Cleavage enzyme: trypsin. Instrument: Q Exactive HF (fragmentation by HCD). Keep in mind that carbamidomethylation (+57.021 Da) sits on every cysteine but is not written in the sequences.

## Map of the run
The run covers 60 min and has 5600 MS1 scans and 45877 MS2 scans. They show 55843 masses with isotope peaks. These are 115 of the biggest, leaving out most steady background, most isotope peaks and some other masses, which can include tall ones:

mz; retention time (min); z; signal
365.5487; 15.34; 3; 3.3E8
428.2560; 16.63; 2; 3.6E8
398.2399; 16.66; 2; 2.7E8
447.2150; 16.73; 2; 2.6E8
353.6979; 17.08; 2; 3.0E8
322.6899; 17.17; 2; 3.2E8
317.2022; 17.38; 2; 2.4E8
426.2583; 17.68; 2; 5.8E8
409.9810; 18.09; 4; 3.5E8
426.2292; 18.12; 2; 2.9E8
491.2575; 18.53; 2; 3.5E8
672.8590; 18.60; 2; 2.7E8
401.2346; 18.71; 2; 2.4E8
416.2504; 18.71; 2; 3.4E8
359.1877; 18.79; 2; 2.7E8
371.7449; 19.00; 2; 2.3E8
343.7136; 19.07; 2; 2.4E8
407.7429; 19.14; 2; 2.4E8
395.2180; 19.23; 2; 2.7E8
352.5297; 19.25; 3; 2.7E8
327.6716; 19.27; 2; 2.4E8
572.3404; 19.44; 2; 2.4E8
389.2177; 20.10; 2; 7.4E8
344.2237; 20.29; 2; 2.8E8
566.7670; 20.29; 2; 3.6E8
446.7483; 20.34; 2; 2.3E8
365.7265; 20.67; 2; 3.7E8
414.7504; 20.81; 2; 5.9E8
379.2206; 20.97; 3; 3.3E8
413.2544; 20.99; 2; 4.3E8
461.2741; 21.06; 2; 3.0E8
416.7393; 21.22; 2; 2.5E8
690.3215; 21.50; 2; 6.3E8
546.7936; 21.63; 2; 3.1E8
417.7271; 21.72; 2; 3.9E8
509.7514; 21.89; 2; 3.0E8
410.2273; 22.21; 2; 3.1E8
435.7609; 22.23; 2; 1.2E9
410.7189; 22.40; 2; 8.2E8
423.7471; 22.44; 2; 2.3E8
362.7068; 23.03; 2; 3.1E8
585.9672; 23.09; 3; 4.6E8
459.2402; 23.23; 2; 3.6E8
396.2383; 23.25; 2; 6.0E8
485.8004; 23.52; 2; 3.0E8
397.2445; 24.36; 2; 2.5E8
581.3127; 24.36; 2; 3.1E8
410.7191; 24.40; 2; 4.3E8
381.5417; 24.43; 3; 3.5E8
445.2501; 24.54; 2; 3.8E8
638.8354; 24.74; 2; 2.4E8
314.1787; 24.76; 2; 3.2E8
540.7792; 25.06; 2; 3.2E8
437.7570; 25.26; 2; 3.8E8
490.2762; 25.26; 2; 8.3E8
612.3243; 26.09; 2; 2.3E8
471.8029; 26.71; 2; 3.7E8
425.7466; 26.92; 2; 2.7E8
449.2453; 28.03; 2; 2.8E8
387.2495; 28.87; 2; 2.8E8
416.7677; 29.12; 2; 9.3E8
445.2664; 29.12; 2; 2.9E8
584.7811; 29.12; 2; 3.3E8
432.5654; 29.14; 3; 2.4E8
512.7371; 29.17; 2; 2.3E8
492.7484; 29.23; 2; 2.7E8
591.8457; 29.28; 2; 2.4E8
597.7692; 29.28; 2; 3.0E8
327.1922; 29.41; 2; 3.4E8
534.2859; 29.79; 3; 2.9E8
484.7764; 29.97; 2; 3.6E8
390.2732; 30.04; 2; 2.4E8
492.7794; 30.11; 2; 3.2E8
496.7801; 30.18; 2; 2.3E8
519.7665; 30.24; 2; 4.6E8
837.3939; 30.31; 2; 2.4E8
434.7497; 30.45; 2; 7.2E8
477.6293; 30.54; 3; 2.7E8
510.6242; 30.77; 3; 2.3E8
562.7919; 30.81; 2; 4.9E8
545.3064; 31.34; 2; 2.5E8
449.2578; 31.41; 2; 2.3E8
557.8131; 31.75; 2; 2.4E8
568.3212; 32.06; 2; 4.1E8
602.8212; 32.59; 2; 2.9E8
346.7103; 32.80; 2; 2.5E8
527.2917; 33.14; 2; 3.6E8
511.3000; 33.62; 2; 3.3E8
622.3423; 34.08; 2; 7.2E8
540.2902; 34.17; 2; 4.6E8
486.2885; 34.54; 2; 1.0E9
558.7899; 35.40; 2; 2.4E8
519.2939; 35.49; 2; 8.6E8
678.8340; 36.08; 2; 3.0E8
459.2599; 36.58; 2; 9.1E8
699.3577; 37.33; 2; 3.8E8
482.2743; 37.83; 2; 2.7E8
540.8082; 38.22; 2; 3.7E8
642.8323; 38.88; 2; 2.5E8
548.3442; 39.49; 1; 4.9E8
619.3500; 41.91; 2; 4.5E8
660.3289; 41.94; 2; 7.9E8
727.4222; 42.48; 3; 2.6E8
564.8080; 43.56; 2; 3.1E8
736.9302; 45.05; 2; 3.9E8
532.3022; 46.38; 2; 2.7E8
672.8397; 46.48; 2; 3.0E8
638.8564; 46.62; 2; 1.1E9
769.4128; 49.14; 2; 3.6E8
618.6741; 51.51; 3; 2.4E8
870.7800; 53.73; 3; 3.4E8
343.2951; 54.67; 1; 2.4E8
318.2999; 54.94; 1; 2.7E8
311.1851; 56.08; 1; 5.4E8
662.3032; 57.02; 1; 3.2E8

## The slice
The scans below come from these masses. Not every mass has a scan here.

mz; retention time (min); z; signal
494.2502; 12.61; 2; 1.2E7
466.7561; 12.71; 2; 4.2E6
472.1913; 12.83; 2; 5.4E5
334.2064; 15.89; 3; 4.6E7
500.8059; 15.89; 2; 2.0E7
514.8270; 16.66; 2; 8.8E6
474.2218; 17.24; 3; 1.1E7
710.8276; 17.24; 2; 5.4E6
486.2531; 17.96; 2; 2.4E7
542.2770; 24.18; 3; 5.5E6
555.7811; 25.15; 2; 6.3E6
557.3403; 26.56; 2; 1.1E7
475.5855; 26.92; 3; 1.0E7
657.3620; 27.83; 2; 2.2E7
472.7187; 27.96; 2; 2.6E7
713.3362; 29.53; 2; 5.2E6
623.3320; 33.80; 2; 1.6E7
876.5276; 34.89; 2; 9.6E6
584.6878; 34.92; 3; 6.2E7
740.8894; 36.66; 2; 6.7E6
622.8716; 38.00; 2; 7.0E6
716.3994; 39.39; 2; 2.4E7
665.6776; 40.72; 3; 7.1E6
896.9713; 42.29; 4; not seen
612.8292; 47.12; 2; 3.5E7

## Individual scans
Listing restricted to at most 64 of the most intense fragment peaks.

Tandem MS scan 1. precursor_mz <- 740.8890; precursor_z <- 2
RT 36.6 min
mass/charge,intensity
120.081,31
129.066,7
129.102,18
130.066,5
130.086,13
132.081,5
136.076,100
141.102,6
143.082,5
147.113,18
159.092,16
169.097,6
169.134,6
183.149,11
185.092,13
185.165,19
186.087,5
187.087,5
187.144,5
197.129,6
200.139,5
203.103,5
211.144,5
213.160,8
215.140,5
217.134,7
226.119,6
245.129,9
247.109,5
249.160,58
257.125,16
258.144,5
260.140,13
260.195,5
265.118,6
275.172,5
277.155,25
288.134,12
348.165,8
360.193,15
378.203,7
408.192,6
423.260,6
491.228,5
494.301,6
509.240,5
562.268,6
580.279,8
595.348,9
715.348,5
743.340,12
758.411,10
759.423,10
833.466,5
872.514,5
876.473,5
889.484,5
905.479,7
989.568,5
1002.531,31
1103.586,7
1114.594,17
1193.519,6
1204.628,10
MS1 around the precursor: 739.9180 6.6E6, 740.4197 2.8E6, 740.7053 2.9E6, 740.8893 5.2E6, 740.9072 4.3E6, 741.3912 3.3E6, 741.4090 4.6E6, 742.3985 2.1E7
Fragment assignments:
mz,ion
120.081,imm(F)
129.102,y(1)-18
130.086,y(1)-17
136.076,imm(Y)
147.113,y(1)
185.092,internal-TT-18
203.103,internal-TT
217.134,internal-PF-28
245.129,internal-PF
247.109,internal-YT-18
249.160,a(2)
260.195,y(2)
265.118,internal-YT
277.155,b(2)
360.193,b(3)-18
378.203,b(3)
408.192,internal-PFY
423.260,y(3)
494.301,y(4)
509.240,internal-TPFY
580.279,internal-PFYTA
595.348,y(5)
743.340,internal-PFYTAY
758.411,y(6)
905.479,y(7)
1002.531,y(8)
1103.586,y(9)
1204.628,y(10)
Best match: IYTTPFYTAYIK
Confidence: 0.99

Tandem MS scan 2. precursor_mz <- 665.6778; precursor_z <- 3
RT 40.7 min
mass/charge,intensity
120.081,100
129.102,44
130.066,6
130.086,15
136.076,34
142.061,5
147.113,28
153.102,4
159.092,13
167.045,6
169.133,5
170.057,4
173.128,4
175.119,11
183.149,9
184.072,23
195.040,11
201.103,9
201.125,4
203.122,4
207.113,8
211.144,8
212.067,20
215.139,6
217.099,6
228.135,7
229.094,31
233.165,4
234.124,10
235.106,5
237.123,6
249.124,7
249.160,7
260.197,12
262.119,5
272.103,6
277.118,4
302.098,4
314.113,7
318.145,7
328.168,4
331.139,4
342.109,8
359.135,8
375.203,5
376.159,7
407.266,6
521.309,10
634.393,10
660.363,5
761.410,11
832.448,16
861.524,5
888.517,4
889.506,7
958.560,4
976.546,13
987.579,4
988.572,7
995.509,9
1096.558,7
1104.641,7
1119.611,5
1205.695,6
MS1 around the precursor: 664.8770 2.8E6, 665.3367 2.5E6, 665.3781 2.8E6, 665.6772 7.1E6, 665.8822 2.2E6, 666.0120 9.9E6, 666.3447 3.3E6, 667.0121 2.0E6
Fragment assignments:
mz,ion
120.081,imm(F)
129.102,y(1)-18
130.086,y(1)-17
147.113,y(1)
212.067,b(2)-17
215.139,internal-LT
228.135,internal-NL
229.094,b(2)
234.124,internal-NF-28
249.124,internal-FE-28
260.197,y(2)
262.119,internal-NF
277.118,internal-FE
302.098,internal-EGD
359.135,b(3)-17
375.203,internal-LNF
376.159,b(3)
407.266,y(3)
521.309,y(4)
634.393,y(5)
861.524,y(7)
976.546,y(8)
1104.641,y(9)
1205.695,y(10)
Best match: NNFEGDLTKDNLLNFIK
Confidence: 0.99
Likely co-fragmented peptide: FSTYATWWIR, 2+, precursor 665.83. Ions: y(1) 175.119, b(2) 235.106, y(4) 660.363, y(5) 761.410, y(6) 832.448, y(7) 995.509, y(8) 1096.558

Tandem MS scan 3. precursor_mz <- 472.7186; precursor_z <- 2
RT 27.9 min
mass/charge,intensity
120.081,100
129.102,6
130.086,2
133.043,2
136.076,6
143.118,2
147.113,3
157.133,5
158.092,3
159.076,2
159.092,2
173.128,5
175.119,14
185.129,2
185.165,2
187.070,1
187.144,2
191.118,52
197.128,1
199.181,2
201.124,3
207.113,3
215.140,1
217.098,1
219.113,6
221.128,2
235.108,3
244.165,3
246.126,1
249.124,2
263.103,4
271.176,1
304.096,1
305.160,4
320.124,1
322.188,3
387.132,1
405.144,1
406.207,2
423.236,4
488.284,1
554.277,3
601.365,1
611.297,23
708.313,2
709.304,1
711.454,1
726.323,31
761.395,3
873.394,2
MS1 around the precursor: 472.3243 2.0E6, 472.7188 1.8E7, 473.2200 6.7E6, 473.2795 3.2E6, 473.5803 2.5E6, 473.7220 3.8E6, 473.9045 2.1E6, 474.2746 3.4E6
Fragment assignments:
mz,ion
120.081,imm(F)
158.092,y(1)-17
175.119,y(1)
191.118,a(2)
219.113,b(2)
221.128,internal-TF-28
235.108,internal-FD-28
249.124,internal-TF
263.103,internal-FD
304.096,internal-DGM
305.160,y(2)-17
320.124,internal-FDG
322.188,y(2)
405.144,internal-DGMT
406.207,y(3)-17
423.236,y(3)
554.277,y(4)
611.297,y(5)
708.313,y(6)-18
709.304,y(6)-17
726.323,y(6)
873.394,y(7)
Best match: AFDGMTFR
Confidence: 0.99

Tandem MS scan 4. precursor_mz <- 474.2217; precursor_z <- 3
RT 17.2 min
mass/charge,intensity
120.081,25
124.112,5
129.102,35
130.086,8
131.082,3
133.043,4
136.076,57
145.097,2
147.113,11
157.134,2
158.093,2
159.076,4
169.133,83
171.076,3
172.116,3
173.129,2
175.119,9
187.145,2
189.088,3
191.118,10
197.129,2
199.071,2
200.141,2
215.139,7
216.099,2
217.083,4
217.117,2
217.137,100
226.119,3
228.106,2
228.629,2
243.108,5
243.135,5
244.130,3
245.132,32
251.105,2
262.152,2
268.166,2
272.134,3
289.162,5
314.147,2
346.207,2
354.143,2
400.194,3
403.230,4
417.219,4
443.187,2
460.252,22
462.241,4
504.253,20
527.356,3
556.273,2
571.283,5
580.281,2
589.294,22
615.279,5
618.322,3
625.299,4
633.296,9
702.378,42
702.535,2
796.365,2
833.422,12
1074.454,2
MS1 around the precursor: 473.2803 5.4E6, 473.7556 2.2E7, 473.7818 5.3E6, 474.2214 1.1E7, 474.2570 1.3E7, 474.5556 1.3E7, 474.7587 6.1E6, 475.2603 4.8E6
Fragment assignments:
mz,ion
120.081,imm(F)
136.076,imm(Y)
158.093,y(1)-17
175.119,y(1)
191.118,a(2)
272.134,y(2)-17
289.162,y(2)
400.194,y(3)-17
417.219,y(3)
504.253,y(4)
625.299,b(5)
633.296,y(5)
796.365,y(6)
1074.454,y(8)
Best match: AFKDYYESQNR
Confidence: 0.99

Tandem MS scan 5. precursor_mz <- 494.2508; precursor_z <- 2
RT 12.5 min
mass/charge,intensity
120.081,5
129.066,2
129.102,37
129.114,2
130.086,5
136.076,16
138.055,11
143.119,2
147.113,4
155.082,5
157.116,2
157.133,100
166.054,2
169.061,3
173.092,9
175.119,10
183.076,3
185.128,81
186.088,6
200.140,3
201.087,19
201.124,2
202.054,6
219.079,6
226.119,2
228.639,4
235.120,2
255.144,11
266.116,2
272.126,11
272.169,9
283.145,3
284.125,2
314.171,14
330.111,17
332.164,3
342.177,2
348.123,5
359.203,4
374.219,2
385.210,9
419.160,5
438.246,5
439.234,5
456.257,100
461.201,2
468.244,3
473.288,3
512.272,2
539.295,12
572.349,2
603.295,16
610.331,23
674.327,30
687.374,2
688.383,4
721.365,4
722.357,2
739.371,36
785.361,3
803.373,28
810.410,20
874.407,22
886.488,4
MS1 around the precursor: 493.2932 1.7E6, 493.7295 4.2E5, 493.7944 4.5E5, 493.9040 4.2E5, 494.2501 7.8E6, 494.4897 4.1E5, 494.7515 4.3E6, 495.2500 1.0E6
Fragment assignments:
mz,ion
129.114,imm(R)
157.133,a(2)
173.092,internal-AE-28
175.119,y(1)
183.076,internal-AE-18
185.128,b(2)
201.087,internal-AE
219.079,internal-AM(ox)
255.144,y(2)-17
272.126,internal-AEA
272.169,y(2)
314.171,b(3)
330.111,internal-EAM(ox)-18
342.177,y(3)-17
348.123,internal-EAM(ox)
359.203,y(3)
385.210,b(4)
419.160,internal-AEAM(ox)
438.246,y(4)-18
439.234,y(4)-17
456.257,y(4)
468.244,b(5)-64
539.295,y(5)-64
603.295,y(5)
610.331,y(6)-64
674.327,y(6)
739.371,y(7)-64
785.361,y(7)-18
803.373,y(7)
810.410,y(8)-64
874.407,y(8)
Best match: LAEAM(ox)PSPR
Confidence: 0.99

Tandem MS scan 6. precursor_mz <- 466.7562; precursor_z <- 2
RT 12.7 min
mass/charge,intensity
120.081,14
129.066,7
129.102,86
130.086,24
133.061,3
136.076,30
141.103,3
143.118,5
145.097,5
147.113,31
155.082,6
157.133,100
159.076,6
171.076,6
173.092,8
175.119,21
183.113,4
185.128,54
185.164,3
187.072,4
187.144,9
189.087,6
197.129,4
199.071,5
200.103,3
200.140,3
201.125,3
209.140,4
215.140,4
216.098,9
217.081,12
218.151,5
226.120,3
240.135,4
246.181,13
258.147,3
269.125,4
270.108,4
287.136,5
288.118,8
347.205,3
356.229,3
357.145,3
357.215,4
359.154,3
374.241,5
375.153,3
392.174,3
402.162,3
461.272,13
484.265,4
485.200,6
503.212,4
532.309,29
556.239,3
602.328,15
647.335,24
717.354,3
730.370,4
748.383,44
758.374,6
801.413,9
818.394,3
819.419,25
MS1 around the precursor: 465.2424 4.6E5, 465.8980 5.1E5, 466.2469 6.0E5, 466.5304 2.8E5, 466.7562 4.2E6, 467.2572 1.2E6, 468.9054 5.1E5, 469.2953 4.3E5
Fragment assignments:
mz,ion
129.102,y(1)-18
130.086,y(1)-17
145.097,internal-AT-28
147.113,y(1)
155.082,internal-AT-18
157.133,a(2)
159.076,internal-AS
173.092,internal-AT
185.128,b(2)
187.072,internal-DA
189.087,internal-TD-28
199.071,internal-TD-18
216.098,internal-SQ
217.081,internal-TD
246.181,y(2)
258.147,y(5)-17^2
269.125,internal-ASQ-18
270.108,internal-ATD-18
287.136,internal-ASQ
288.118,internal-ATD
356.229,y(3)-18
357.215,y(3)-17
359.154,internal-ATDA
374.241,y(3)
375.153,internal-TDAS
402.162,internal-DASQ
461.272,y(4)
532.309,y(5)
647.335,y(6)
730.370,y(7)-18
748.383,y(7)
801.413,y(8)-18
819.419,y(8)
Best match: LATDASQVK
Confidence: 0.99

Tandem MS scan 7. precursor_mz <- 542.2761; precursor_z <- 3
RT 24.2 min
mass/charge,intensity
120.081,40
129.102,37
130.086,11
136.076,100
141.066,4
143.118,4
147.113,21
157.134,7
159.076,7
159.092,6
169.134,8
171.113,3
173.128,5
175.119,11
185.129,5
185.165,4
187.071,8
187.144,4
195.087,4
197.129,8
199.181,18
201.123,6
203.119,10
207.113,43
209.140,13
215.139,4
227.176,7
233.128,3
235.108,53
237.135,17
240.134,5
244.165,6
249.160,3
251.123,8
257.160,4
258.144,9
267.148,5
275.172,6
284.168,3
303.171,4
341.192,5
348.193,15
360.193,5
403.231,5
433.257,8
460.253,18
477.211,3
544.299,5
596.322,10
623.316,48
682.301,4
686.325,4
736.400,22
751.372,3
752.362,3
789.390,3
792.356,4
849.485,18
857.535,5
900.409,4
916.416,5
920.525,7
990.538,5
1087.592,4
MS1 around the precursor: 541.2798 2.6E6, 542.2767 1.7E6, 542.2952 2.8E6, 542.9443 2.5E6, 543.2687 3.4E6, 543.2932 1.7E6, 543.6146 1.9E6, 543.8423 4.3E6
Fragment assignments:
mz,ion
129.102,y(1)-18
130.086,y(1)-17
136.076,imm(Y)
147.113,y(1)
209.140,a(2)
237.135,b(2)
267.148,y(2)-17
284.168,y(2)
341.192,y(3)
360.193,internal-PVY
433.257,b(4)
596.322,b(5)
686.325,y(6)
916.416,y(8)
Best match: HVPVYITEDMVGHK
Confidence: 0.99

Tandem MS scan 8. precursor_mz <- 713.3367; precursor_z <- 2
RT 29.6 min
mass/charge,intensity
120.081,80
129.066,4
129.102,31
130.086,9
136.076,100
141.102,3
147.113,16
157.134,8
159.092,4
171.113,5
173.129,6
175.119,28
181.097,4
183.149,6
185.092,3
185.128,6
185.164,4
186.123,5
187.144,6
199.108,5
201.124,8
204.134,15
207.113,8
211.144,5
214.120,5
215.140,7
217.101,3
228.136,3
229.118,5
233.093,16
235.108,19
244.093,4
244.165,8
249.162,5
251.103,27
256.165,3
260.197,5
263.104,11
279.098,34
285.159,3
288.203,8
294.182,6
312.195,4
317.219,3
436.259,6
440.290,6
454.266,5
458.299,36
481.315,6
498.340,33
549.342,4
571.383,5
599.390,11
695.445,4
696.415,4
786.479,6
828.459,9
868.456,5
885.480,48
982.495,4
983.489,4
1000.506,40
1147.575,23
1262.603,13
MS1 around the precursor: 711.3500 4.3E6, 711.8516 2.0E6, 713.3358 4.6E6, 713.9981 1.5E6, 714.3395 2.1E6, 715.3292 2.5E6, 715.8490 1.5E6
Fragment assignments:
mz,ion
120.081,imm(F)
136.076,imm(Y)
171.113,internal-TP-28
175.119,y(1)
181.097,internal-TP-18
183.149,internal-PI-28
199.108,internal-TP
211.144,internal-PI
235.108,internal-DF-28
251.103,a(2)
263.104,internal-DF
279.098,b(2)
288.203,y(2)
294.182,internal-TPI-18
312.195,internal-TPI
481.315,y(4)-17
498.340,y(4)
599.390,y(5)
828.459,y(7)
868.456,y(8)-17
885.480,y(8)
982.495,y(9)-18
983.489,y(9)-17
1000.506,y(9)
1147.575,y(10)
1262.603,y(11)
Best match: YDFDGDNTPIIR
Confidence: 0.99

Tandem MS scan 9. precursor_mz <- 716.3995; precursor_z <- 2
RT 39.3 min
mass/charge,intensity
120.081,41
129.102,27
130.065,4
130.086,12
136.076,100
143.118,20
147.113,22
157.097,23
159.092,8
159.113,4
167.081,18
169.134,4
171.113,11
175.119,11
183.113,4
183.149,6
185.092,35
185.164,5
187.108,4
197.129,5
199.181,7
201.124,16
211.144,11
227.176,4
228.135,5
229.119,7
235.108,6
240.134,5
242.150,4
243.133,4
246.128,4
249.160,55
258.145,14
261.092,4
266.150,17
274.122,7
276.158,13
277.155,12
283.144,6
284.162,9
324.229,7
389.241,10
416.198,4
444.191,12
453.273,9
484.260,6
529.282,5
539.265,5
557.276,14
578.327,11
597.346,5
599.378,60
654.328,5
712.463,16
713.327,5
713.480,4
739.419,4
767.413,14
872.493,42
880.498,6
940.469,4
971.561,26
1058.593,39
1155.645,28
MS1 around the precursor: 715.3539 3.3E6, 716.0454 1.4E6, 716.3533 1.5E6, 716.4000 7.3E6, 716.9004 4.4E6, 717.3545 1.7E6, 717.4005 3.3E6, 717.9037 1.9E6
Fragment assignments:
mz,ion
129.102,y(1)-18
130.086,y(1)-17
136.076,imm(Y)
147.113,y(1)
157.097,internal-PS-28
159.113,internal-SV-28
167.081,internal-PS-18
183.149,internal-LP-28
185.092,internal-PS
187.108,internal-SV
199.181,internal-LI-28
211.144,internal-LP
227.176,internal-LI
243.133,internal-IE
246.128,internal-CL-28
249.160,a(2)
258.145,y(2)-18
266.150,internal-PSV-18
274.122,internal-CL
276.158,y(2)
277.155,b(2)
284.162,internal-PSV
324.229,internal-LPL
389.241,y(3)
444.191,internal-PSVC
453.273,internal-PLIE
484.260,internal-CLPL
557.276,internal-PSVCL
578.327,y(10)^2
599.378,y(5)
654.328,internal-PSVCLP
712.463,y(6)
872.493,y(7)
971.561,y(8)
1058.593,y(9)
1155.645,y(10)
Best match: LYPSVCLPLIEK
Confidence: 0.99

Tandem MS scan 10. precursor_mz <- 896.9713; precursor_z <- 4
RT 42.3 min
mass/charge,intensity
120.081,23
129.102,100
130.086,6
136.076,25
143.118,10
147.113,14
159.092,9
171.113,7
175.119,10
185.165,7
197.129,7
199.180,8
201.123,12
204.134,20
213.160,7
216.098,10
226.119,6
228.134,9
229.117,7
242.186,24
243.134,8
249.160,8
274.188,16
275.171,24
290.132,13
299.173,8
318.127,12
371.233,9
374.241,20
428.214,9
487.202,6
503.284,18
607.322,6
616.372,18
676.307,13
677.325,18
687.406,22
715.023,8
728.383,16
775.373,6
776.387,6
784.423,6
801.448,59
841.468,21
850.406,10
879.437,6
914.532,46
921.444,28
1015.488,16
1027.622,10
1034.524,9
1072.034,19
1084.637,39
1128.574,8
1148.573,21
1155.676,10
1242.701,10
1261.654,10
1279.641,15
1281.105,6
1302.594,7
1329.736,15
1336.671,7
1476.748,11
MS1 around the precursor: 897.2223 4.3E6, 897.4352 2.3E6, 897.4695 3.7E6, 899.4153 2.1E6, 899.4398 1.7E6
Fragment assignments:
mz,ion
129.102,y(1)-18
130.086,y(1)-17
143.118,internal-GL-28
147.113,y(1)
171.113,internal-GL
197.129,internal-PV
201.123,internal-IS
204.134,y(2)
216.098,internal-SAG
228.134,internal-LN
229.117,internal-LD
242.186,b(2)
243.134,internal-EL
275.171,y(3)
299.173,internal-LNA
371.233,b(3)
374.241,y(4)
428.214,internal-NALE
487.202,internal-EELD
503.284,y(5)
616.372,y(6)
677.325,b(18)^3
687.406,y(7)
715.023,b(19)^3
728.383,b(6)
784.423,y(8)-17
801.448,y(8)
841.468,b(7)
914.532,y(9)
1015.488,b(18)^2
1027.622,y(10)
1072.034,b(19)^2
1084.637,y(11)
1128.574,b(20)^2
1155.676,y(12)
1242.701,y(13)
1279.641,b(24)^2
1329.736,y(14)
1476.748,b(28)-17^2
Best match: LKEELDIPVMHDDQHGTAIISSAGLLNALEVAGK
Confidence: 0.99

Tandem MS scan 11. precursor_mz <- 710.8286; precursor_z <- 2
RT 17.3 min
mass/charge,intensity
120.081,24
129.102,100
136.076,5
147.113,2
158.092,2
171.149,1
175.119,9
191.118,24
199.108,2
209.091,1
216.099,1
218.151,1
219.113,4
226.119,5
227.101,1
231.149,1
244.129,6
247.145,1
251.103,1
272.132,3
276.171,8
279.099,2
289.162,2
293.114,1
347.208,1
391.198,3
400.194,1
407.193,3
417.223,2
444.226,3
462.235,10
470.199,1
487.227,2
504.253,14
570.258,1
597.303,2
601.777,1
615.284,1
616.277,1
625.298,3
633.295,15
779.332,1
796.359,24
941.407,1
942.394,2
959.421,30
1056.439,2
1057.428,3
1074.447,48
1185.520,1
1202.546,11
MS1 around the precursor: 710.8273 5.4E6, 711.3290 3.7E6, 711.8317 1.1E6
Same neutral mass as scan 4, in a different charge state and at about the same time. The peaks in common include scan 4's b(5), y(1), y(2), y(3), y(4), y(5), y(6) and y(8).
Fragment assignments:
mz,ion
120.081,imm(F)
136.076,imm(Y)
158.092,y(1)-17
175.119,y(1)
191.118,a(2)
216.099,internal-SQ
219.113,b(2)
244.129,internal-KD
251.103,internal-DY-28
272.132,y(2)-17
276.171,internal-FK
279.099,internal-DY
289.162,y(2)
293.114,internal-YE
347.208,b(3)
391.198,internal-FKD
400.194,y(3)-17
407.193,internal-KDY
417.223,y(3)
444.226,b(4)-18
462.235,b(4)
487.227,y(4)-17
504.253,y(4)
570.258,internal-KDYY
597.303,a(5)
601.777,y(9)^2
615.284,y(5)-18
625.298,b(5)
633.295,y(5)
779.332,y(6)-17
796.359,y(6)
941.407,y(7)-18
942.394,y(7)-17
959.421,y(7)
1056.439,y(8)-18
1057.428,y(8)-17
1074.447,y(8)
1185.520,y(9)-17
1202.546,y(9)
Best match: AFKDYYESQNR
Confidence: 0.99

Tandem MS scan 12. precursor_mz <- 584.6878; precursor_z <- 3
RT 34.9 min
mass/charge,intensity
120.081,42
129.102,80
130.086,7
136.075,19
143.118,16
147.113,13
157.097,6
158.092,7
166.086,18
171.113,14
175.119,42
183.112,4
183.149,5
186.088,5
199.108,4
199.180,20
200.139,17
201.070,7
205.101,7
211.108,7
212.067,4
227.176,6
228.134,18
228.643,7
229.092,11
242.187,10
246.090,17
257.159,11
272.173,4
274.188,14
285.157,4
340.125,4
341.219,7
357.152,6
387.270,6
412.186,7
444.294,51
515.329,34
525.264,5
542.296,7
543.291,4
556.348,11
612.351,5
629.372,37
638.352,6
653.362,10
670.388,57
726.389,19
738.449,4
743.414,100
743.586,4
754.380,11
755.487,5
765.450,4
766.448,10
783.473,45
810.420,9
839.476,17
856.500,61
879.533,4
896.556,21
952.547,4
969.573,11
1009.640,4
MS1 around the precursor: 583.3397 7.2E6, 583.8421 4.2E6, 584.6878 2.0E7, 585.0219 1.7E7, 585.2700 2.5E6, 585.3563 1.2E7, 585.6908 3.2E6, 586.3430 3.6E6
Fragment assignments:
mz,ion
143.118,internal-GL-28
158.092,y(1)-17
171.113,internal-GL
175.119,y(1)
186.088,internal-NA
199.180,internal-LL-28
200.139,internal-LN-28
227.176,internal-LL
228.134,internal-LN
229.092,internal-NN
242.187,b(2)
257.159,y(2)-17
274.188,y(2)
285.157,internal-GLN
341.219,internal-LNL
357.152,internal-NNAG
387.270,y(3)
444.294,y(4)
515.329,y(5)
556.348,b(6)
612.351,y(6)-17
629.372,y(6)
653.362,b(7)-17
670.388,b(7)
726.389,y(7)-17
743.414,y(7)
766.448,b(8)-17
783.473,b(8)
839.476,y(8)-17
856.500,y(8)
879.533,b(9)-17
896.556,b(9)
952.547,y(9)-17
969.573,y(9)
1009.640,b(10)
Best match: LKGSGLNLLINNAGIVR
Confidence: 0.95

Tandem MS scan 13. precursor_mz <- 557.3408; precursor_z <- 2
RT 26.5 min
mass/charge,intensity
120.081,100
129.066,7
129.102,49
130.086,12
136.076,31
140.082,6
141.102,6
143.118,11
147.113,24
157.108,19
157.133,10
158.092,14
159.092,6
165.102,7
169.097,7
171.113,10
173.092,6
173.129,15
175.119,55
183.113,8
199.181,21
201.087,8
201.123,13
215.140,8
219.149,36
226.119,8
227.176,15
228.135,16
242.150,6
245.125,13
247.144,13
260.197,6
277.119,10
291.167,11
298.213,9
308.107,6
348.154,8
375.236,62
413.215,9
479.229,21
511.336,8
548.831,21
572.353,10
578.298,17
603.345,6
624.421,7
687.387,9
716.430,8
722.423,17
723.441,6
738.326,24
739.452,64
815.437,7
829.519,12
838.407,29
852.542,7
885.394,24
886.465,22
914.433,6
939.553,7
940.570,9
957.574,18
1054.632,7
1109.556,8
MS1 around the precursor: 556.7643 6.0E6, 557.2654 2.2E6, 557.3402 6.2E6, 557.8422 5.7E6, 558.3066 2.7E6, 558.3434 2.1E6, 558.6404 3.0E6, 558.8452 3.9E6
Fragment assignments:
mz,ion
157.108,y(1)-18
158.092,y(1)-17
175.119,y(1)
245.125,y(2)-17
375.236,y(3)
511.336,b(4)
548.831,precursor-17^2
603.345,y(5)
624.421,b(5)
716.430,y(6)
722.423,b(6)-17
739.452,b(6)
829.519,y(7)
957.574,y(8)
Best match: RQLILDLSR
Confidence: 0.99
Likely co-fragmented peptide: AGVFCVGMGSK, 2+, precursor 556.76. Ions: b(2) 129.066, y(1) 147.113, b(3) 228.135, y(3) 291.167, y(5) 479.229, y(6) 578.298, y(7) 738.326, y(8) 885.394

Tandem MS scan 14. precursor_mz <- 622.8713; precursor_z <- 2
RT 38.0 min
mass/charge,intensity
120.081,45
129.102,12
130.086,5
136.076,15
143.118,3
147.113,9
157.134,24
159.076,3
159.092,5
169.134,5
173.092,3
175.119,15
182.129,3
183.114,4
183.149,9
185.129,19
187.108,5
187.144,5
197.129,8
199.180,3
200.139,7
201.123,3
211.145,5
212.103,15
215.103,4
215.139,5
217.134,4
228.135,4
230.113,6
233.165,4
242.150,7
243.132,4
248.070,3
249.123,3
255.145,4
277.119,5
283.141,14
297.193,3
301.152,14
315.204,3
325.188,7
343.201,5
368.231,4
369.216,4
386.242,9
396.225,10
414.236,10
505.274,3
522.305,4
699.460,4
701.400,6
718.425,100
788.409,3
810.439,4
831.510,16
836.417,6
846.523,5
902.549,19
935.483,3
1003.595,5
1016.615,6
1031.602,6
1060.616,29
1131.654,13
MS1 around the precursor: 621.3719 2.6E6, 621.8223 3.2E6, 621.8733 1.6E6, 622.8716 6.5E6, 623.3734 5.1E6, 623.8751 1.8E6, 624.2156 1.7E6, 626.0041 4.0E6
Fragment assignments:
mz,ion
120.081,imm(F)
157.134,a(2)
159.076,internal-GT
169.134,internal-PV-28
173.092,internal-TA
175.119,y(1)
183.114,internal-SL-18
183.149,internal-IP-28
185.129,b(2)
197.129,internal-PV
201.123,internal-SL
211.145,internal-IP
212.103,internal-AGT-18
230.113,internal-AGT
242.150,b(3)
301.152,internal-AGTA
315.204,a(4)
325.188,b(4)-18
343.201,b(4)
386.242,a(5)
396.225,b(5)-18
414.236,b(5)
505.274,y(4)-17
522.305,y(4)
701.400,y(6)-17
718.425,y(6)
831.510,y(7)
902.549,y(8)
1003.595,y(9)
1060.616,y(10)
1131.654,y(11)
Best match: IAGTAIPVFSLR
Confidence: 0.99

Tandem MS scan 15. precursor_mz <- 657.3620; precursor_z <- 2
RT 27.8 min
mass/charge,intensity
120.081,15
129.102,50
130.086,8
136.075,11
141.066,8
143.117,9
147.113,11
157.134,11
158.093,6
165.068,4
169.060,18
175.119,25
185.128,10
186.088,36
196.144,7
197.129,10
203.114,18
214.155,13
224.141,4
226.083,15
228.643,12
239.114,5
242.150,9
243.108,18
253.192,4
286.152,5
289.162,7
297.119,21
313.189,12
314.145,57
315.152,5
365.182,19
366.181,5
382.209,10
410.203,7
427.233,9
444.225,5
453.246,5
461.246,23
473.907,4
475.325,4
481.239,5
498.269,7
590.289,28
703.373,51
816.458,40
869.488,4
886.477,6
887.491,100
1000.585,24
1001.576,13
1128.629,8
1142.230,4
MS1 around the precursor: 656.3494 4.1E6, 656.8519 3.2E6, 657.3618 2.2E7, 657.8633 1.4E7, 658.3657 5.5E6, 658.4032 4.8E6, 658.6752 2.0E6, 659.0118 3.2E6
Fragment assignments:
mz,ion
157.134,internal-IA-28
158.093,a(2)
169.060,b(2)-17
175.119,y(1)
185.128,internal-IA
186.088,b(2)
214.155,internal-QI-28
242.150,internal-QI
243.108,internal-NQ
286.152,a(3)
289.162,y(2)
297.119,b(3)-17
313.189,internal-QIA
314.145,b(3)
410.203,b(4)-17
427.233,b(4)
444.225,y(4)-17
461.246,y(4)
481.239,b(5)-17
498.269,b(5)
590.289,y(5)
703.373,y(6)
816.458,y(7)
869.488,y(8)-18
887.491,y(8)
1000.585,y(9)
1128.629,y(10)
Best match: ANQIAILEATNR
Confidence: 0.99

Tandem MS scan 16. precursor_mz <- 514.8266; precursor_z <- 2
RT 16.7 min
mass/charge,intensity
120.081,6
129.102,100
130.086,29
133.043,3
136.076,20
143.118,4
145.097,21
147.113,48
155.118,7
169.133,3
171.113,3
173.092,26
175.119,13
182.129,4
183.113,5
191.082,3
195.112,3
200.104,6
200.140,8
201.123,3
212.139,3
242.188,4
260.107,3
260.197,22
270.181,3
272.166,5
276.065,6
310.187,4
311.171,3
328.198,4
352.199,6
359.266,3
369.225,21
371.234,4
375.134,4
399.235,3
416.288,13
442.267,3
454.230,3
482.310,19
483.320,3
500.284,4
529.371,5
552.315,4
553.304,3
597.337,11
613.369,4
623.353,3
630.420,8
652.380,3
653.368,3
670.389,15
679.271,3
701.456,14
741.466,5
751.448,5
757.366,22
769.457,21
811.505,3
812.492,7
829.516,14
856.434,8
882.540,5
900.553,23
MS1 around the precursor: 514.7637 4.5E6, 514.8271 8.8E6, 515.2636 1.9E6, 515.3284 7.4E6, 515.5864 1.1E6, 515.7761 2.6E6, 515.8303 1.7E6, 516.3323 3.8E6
Fragment assignments:
mz,ion
129.102,y(1)-18
130.086,y(1)-17
143.118,internal-IG-28
147.113,y(1)
171.113,internal-IG
182.129,b(2)-18
183.113,b(2)-17
200.104,internal-AQ
200.140,b(2)
242.188,y(2)-18
260.197,y(2)
270.181,internal-IGV
310.187,b(3)-18
311.171,b(3)-17
328.198,b(3)
359.266,y(3)
399.235,b(4)
416.288,y(4)
442.267,y(9)-17^2
500.284,b(5)
529.371,y(5)
613.369,b(6)
630.420,y(6)
652.380,b(7)-18
653.368,b(7)-17
670.389,b(7)
701.456,y(7)
741.466,a(8)
751.448,b(8)-18
769.457,b(8)
811.505,y(8)-18
812.492,y(8)-17
829.516,y(8)
882.540,b(9)
900.553,y(9)
Best match: KAQATIGVIK
Confidence: 0.99
Likely co-fragmented peptide: TAVCDIPPR, 2+, precursor 514.76. Ions: b(2) 173.092, y(1) 175.119, y(3) 369.225, y(4) 482.310, y(5) 597.337, y(6) 757.366, y(7) 856.434

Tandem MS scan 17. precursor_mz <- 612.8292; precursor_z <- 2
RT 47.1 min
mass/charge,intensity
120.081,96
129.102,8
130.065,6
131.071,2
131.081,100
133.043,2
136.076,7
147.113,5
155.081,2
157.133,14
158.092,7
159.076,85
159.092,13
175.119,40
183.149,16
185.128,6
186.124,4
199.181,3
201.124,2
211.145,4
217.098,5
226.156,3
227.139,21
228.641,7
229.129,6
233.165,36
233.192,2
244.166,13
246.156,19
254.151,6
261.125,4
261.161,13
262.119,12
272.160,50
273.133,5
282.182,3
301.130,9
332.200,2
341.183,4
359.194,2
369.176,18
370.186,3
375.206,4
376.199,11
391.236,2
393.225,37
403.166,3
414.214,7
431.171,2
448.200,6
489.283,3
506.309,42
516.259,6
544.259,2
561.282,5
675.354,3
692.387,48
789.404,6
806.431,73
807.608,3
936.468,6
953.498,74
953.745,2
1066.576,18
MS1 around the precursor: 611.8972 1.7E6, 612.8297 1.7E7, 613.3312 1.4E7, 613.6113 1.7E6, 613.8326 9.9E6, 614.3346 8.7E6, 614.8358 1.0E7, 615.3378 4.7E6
Fragment assignments:
mz,ion
120.081,imm(F)
131.081,a(2)
157.133,internal-AL-28
158.092,y(1)-17
159.076,b(2)
159.092,imm(W)
175.119,y(1)
185.128,internal-AL
229.129,y(2)-17
233.165,internal-LF-28
244.166,a(3)
246.156,y(2)
254.151,b(3)-18
261.161,internal-LF
262.119,internal-FN
272.160,b(3)
273.133,internal-NW-28
301.130,internal-NW
376.199,y(3)-17
393.225,y(3)
414.214,internal-NWL
448.200,internal-FNW
489.283,y(4)-17
506.309,y(4)
561.282,internal-LFNW
675.354,y(5)-17
692.387,y(5)
789.404,y(6)-17
806.431,y(6)
936.468,y(7)-17
953.498,y(7)
1066.576,y(8)
Best match: SALFNWLFAR
Confidence: 0.99

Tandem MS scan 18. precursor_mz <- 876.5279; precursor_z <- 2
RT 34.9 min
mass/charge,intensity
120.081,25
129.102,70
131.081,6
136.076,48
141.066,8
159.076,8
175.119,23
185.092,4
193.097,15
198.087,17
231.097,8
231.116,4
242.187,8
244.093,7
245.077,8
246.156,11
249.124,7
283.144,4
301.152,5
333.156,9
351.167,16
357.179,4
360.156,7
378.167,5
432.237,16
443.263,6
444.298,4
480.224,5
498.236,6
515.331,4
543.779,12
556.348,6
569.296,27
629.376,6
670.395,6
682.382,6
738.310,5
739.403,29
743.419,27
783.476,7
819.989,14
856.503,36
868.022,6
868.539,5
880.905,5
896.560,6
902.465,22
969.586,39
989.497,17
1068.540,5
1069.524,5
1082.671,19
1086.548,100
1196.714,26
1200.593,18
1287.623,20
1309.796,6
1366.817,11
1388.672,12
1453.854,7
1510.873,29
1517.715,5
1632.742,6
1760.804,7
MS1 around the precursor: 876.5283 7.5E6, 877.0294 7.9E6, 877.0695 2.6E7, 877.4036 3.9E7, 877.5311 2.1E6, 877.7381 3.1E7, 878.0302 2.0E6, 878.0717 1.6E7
Same neutral mass as scan 12, at another charge and at about the same time. The peaks in common include that scan's b(9), y(1), y(4), y(5), y(6), y(7), y(8) and y(9).
Fragment assignments:
mz,ion
175.119,y(1)
242.187,b(2)
443.263,b(5)
444.298,y(4)
515.331,y(5)
556.348,b(6)
629.376,y(6)
670.395,b(7)
743.419,y(7)
783.476,b(8)
819.989,y(16)^2
856.503,y(8)
868.022,precursor-17^2
896.560,b(9)
969.586,y(9)
1082.671,y(10)
1196.714,y(11)
1309.796,y(12)
1366.817,y(13)
1453.854,y(14)
1510.873,y(15)
Best match: LKGSGLNLLINNAGIVR
Confidence: 0.99

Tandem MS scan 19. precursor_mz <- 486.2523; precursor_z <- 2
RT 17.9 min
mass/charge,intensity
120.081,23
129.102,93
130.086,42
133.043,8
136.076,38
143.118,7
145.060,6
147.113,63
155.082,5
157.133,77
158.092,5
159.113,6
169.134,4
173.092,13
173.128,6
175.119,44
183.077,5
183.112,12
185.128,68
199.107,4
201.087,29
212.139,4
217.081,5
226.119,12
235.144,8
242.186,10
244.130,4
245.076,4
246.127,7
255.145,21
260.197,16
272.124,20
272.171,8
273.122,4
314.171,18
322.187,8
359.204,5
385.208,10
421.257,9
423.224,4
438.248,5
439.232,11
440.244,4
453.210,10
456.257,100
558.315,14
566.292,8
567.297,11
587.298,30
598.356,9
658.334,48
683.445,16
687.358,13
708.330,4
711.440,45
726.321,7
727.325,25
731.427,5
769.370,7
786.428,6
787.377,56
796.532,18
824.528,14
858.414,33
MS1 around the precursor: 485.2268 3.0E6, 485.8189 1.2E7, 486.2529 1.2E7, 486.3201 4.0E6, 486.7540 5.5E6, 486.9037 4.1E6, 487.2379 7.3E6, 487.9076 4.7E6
Relative to scan 5, this peptide measures about 16.00 Da lighter. The peaks in common include scan 5's b(2), b(3), b(4), y(1), y(2), y(3) and y(4). Moved by the same mass: scan 5's y(5) to 587.298, y(6) to 658.334, y(7) to 787.377, y(8) to 858.414.
Fragment assignments:
mz,ion
157.133,a(2)
158.092,y(1)-17
173.092,internal-AE-28
175.119,y(1)
183.077,internal-AE-18
185.128,b(2)
201.087,internal-AE
255.145,y(2)-17
272.124,internal-AEA
272.171,y(2)
314.171,b(3)
359.204,y(3)
385.208,b(4)
438.248,y(4)-18
439.232,y(4)-17
456.257,y(4)
587.298,y(5)
658.334,y(6)
769.370,y(7)-18
787.377,y(7)
858.414,y(8)
Best match: LAEAMPSPR
Confidence: 0.99
Likely co-fragmented peptide: KDEGDQVEHVFR, 3+, precursor 486.90. Ions: b(2) 244.130, y(2) 322.187, y(3) 421.257, y(4) 558.315, y(5) 687.358, y(6) 786.428

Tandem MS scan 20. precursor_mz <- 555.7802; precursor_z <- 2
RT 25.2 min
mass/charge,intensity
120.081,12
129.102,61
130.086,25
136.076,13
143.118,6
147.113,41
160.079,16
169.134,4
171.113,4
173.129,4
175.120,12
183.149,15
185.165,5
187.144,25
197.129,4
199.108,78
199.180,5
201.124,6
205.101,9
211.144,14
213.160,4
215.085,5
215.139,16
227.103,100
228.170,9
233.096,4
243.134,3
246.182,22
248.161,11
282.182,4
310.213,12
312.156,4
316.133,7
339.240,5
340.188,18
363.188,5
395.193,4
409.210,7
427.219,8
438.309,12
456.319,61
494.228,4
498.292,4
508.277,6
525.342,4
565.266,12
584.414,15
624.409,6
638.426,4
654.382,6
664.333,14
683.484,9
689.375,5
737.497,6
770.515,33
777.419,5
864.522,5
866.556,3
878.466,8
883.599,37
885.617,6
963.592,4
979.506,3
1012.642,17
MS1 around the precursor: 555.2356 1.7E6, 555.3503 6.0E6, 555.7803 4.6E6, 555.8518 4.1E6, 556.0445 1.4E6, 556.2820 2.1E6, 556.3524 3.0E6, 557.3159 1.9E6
Fragment assignments:
mz,ion
129.102,y(1)-18
130.086,y(1)-17
147.113,y(1)
205.101,a(2)
215.085,b(2)-18
233.096,b(2)
248.161,y(2)
316.133,b(3)-18
363.188,y(3)
494.228,y(4)
565.266,y(5)
664.333,y(6)
777.419,y(7)
878.466,y(8)
979.506,y(9)
Best match: MTTLVAMDTK
Confidence: 0.99

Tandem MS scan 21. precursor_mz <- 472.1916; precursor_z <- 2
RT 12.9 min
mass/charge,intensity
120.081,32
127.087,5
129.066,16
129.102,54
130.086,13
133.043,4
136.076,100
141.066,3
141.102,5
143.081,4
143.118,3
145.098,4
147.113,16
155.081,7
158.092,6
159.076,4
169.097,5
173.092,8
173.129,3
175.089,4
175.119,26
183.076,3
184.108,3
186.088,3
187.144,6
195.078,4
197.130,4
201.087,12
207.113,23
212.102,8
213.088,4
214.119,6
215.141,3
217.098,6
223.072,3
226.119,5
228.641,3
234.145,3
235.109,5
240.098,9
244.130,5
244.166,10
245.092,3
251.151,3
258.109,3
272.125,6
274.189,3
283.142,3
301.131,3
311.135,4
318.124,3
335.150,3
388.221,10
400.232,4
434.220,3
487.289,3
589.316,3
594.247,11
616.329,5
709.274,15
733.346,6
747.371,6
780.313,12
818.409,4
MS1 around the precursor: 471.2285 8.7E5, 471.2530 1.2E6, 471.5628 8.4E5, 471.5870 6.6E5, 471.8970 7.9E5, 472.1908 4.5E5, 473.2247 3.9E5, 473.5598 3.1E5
Fragment assignments:
mz,ion
133.043,imm(C(cam))
136.076,imm(Y)
158.092,y(1)-17
175.119,y(1)
207.113,a(2)
217.098,b(2)-18
235.109,b(2)
318.124,y(2)-17
335.150,y(2)
434.220,y(3)
594.247,y(4)
709.274,y(5)
780.313,y(6)
Best match: YADCVCR
Confidence: 0.99

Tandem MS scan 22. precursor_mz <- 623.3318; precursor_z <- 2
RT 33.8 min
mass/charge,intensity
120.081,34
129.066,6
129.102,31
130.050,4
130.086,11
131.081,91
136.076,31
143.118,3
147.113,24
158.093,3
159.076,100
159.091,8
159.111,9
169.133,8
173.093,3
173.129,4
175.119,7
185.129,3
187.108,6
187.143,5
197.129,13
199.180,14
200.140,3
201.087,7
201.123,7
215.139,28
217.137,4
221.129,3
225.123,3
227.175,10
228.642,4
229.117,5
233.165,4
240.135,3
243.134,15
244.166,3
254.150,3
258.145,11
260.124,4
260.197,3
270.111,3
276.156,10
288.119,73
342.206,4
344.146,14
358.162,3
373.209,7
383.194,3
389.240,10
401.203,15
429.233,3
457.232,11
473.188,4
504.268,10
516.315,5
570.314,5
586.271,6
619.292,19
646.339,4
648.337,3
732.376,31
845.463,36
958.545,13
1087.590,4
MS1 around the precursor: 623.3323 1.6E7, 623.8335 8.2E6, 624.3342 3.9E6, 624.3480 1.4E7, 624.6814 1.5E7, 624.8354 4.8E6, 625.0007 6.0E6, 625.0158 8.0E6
Fragment assignments:
mz,ion
129.102,y(1)-18
130.086,y(1)-17
131.081,a(2)
147.113,y(1)
159.076,b(2)
173.093,internal-AE-28
199.180,internal-II-28
201.087,internal-AE
201.123,internal-LD-28
215.139,internal-EI-28
225.123,internal-EI-18
227.175,internal-II
229.117,internal-LD
243.134,internal-EI
258.145,y(2)-18
260.124,a(3)
270.111,b(3)-18
276.156,y(2)
288.119,b(3)
344.146,internal-LDD
358.162,internal-DLE
373.209,a(4)
383.194,b(4)-18
389.240,y(3)
401.203,b(4)
457.232,internal-ILDD
473.188,internal-DDLE
504.268,y(4)
619.292,y(5)
732.376,y(6)
845.463,y(7)
958.545,y(8)
1087.590,y(9)
Best match: SAEIILDDLEK
Confidence: 0.99

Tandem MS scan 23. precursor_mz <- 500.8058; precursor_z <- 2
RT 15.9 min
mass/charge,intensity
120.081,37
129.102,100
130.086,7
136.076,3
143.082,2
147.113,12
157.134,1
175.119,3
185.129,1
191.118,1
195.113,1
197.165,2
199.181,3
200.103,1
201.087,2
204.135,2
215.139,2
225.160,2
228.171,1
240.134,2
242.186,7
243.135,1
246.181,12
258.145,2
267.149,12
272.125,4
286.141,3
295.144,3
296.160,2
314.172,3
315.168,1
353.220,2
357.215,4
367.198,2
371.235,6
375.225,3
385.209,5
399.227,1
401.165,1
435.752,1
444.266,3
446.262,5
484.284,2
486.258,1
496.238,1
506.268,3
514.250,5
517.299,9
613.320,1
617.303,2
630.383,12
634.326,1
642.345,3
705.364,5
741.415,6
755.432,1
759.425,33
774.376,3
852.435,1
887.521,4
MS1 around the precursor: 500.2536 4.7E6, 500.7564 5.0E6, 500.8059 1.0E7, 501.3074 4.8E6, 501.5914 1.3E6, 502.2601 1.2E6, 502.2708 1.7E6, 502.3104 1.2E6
Fragment assignments:
mz,ion
129.102,y(1)-18
130.086,y(1)-17
147.113,y(1)
225.160,b(2)-17
228.171,y(2)-18
242.186,b(2)
246.181,y(2)
272.125,internal-AAE
296.160,internal-EIA-18
314.172,internal-EIA
353.220,b(3)-18
357.215,y(3)-18
375.225,y(3)
385.209,internal-EIAA
435.752,y(8)-17^2
444.266,y(8)^2
446.262,y(4)
517.299,y(5)
630.383,y(6)
741.415,y(7)-18
755.432,b(7)
759.425,y(7)
887.521,y(8)
Best match: LKEIAAEVK
Confidence: 0.99

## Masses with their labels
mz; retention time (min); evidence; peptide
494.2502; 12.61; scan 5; LAEAM(ox)PSPR
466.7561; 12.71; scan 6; LATDASQVK
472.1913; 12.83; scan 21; YADCVCR
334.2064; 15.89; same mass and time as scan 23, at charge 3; LKEIAAEVK
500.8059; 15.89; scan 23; LKEIAAEVK
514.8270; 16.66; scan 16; KAQATIGVIK
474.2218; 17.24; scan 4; AFKDYYESQNR
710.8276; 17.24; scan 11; AFKDYYESQNR
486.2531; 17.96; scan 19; LAEAMPSPR
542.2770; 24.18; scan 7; HVPVYITEDMVGHK
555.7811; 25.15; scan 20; MTTLVAMDTK
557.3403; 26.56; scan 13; RQLILDLSR
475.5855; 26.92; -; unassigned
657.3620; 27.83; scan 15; ANQIAILEATNR
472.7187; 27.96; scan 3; AFDGMTFR
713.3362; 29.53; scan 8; YDFDGDNTPIIR
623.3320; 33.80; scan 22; SAEIILDDLEK
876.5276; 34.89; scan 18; LKGSGLNLLINNAGIVR
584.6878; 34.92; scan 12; LKGSGLNLLINNAGIVR
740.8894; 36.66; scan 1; IYTTPFYTAYIK
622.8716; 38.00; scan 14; IAGTAIPVFSLR
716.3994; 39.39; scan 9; LYPSVCLPLIEK
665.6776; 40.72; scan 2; NNFEGDLTKDNLLNFIK
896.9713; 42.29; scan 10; LKEELDIPVMHDDQHGTAIISSAGLLNALEVAGK
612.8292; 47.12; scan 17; SALFNWLFAR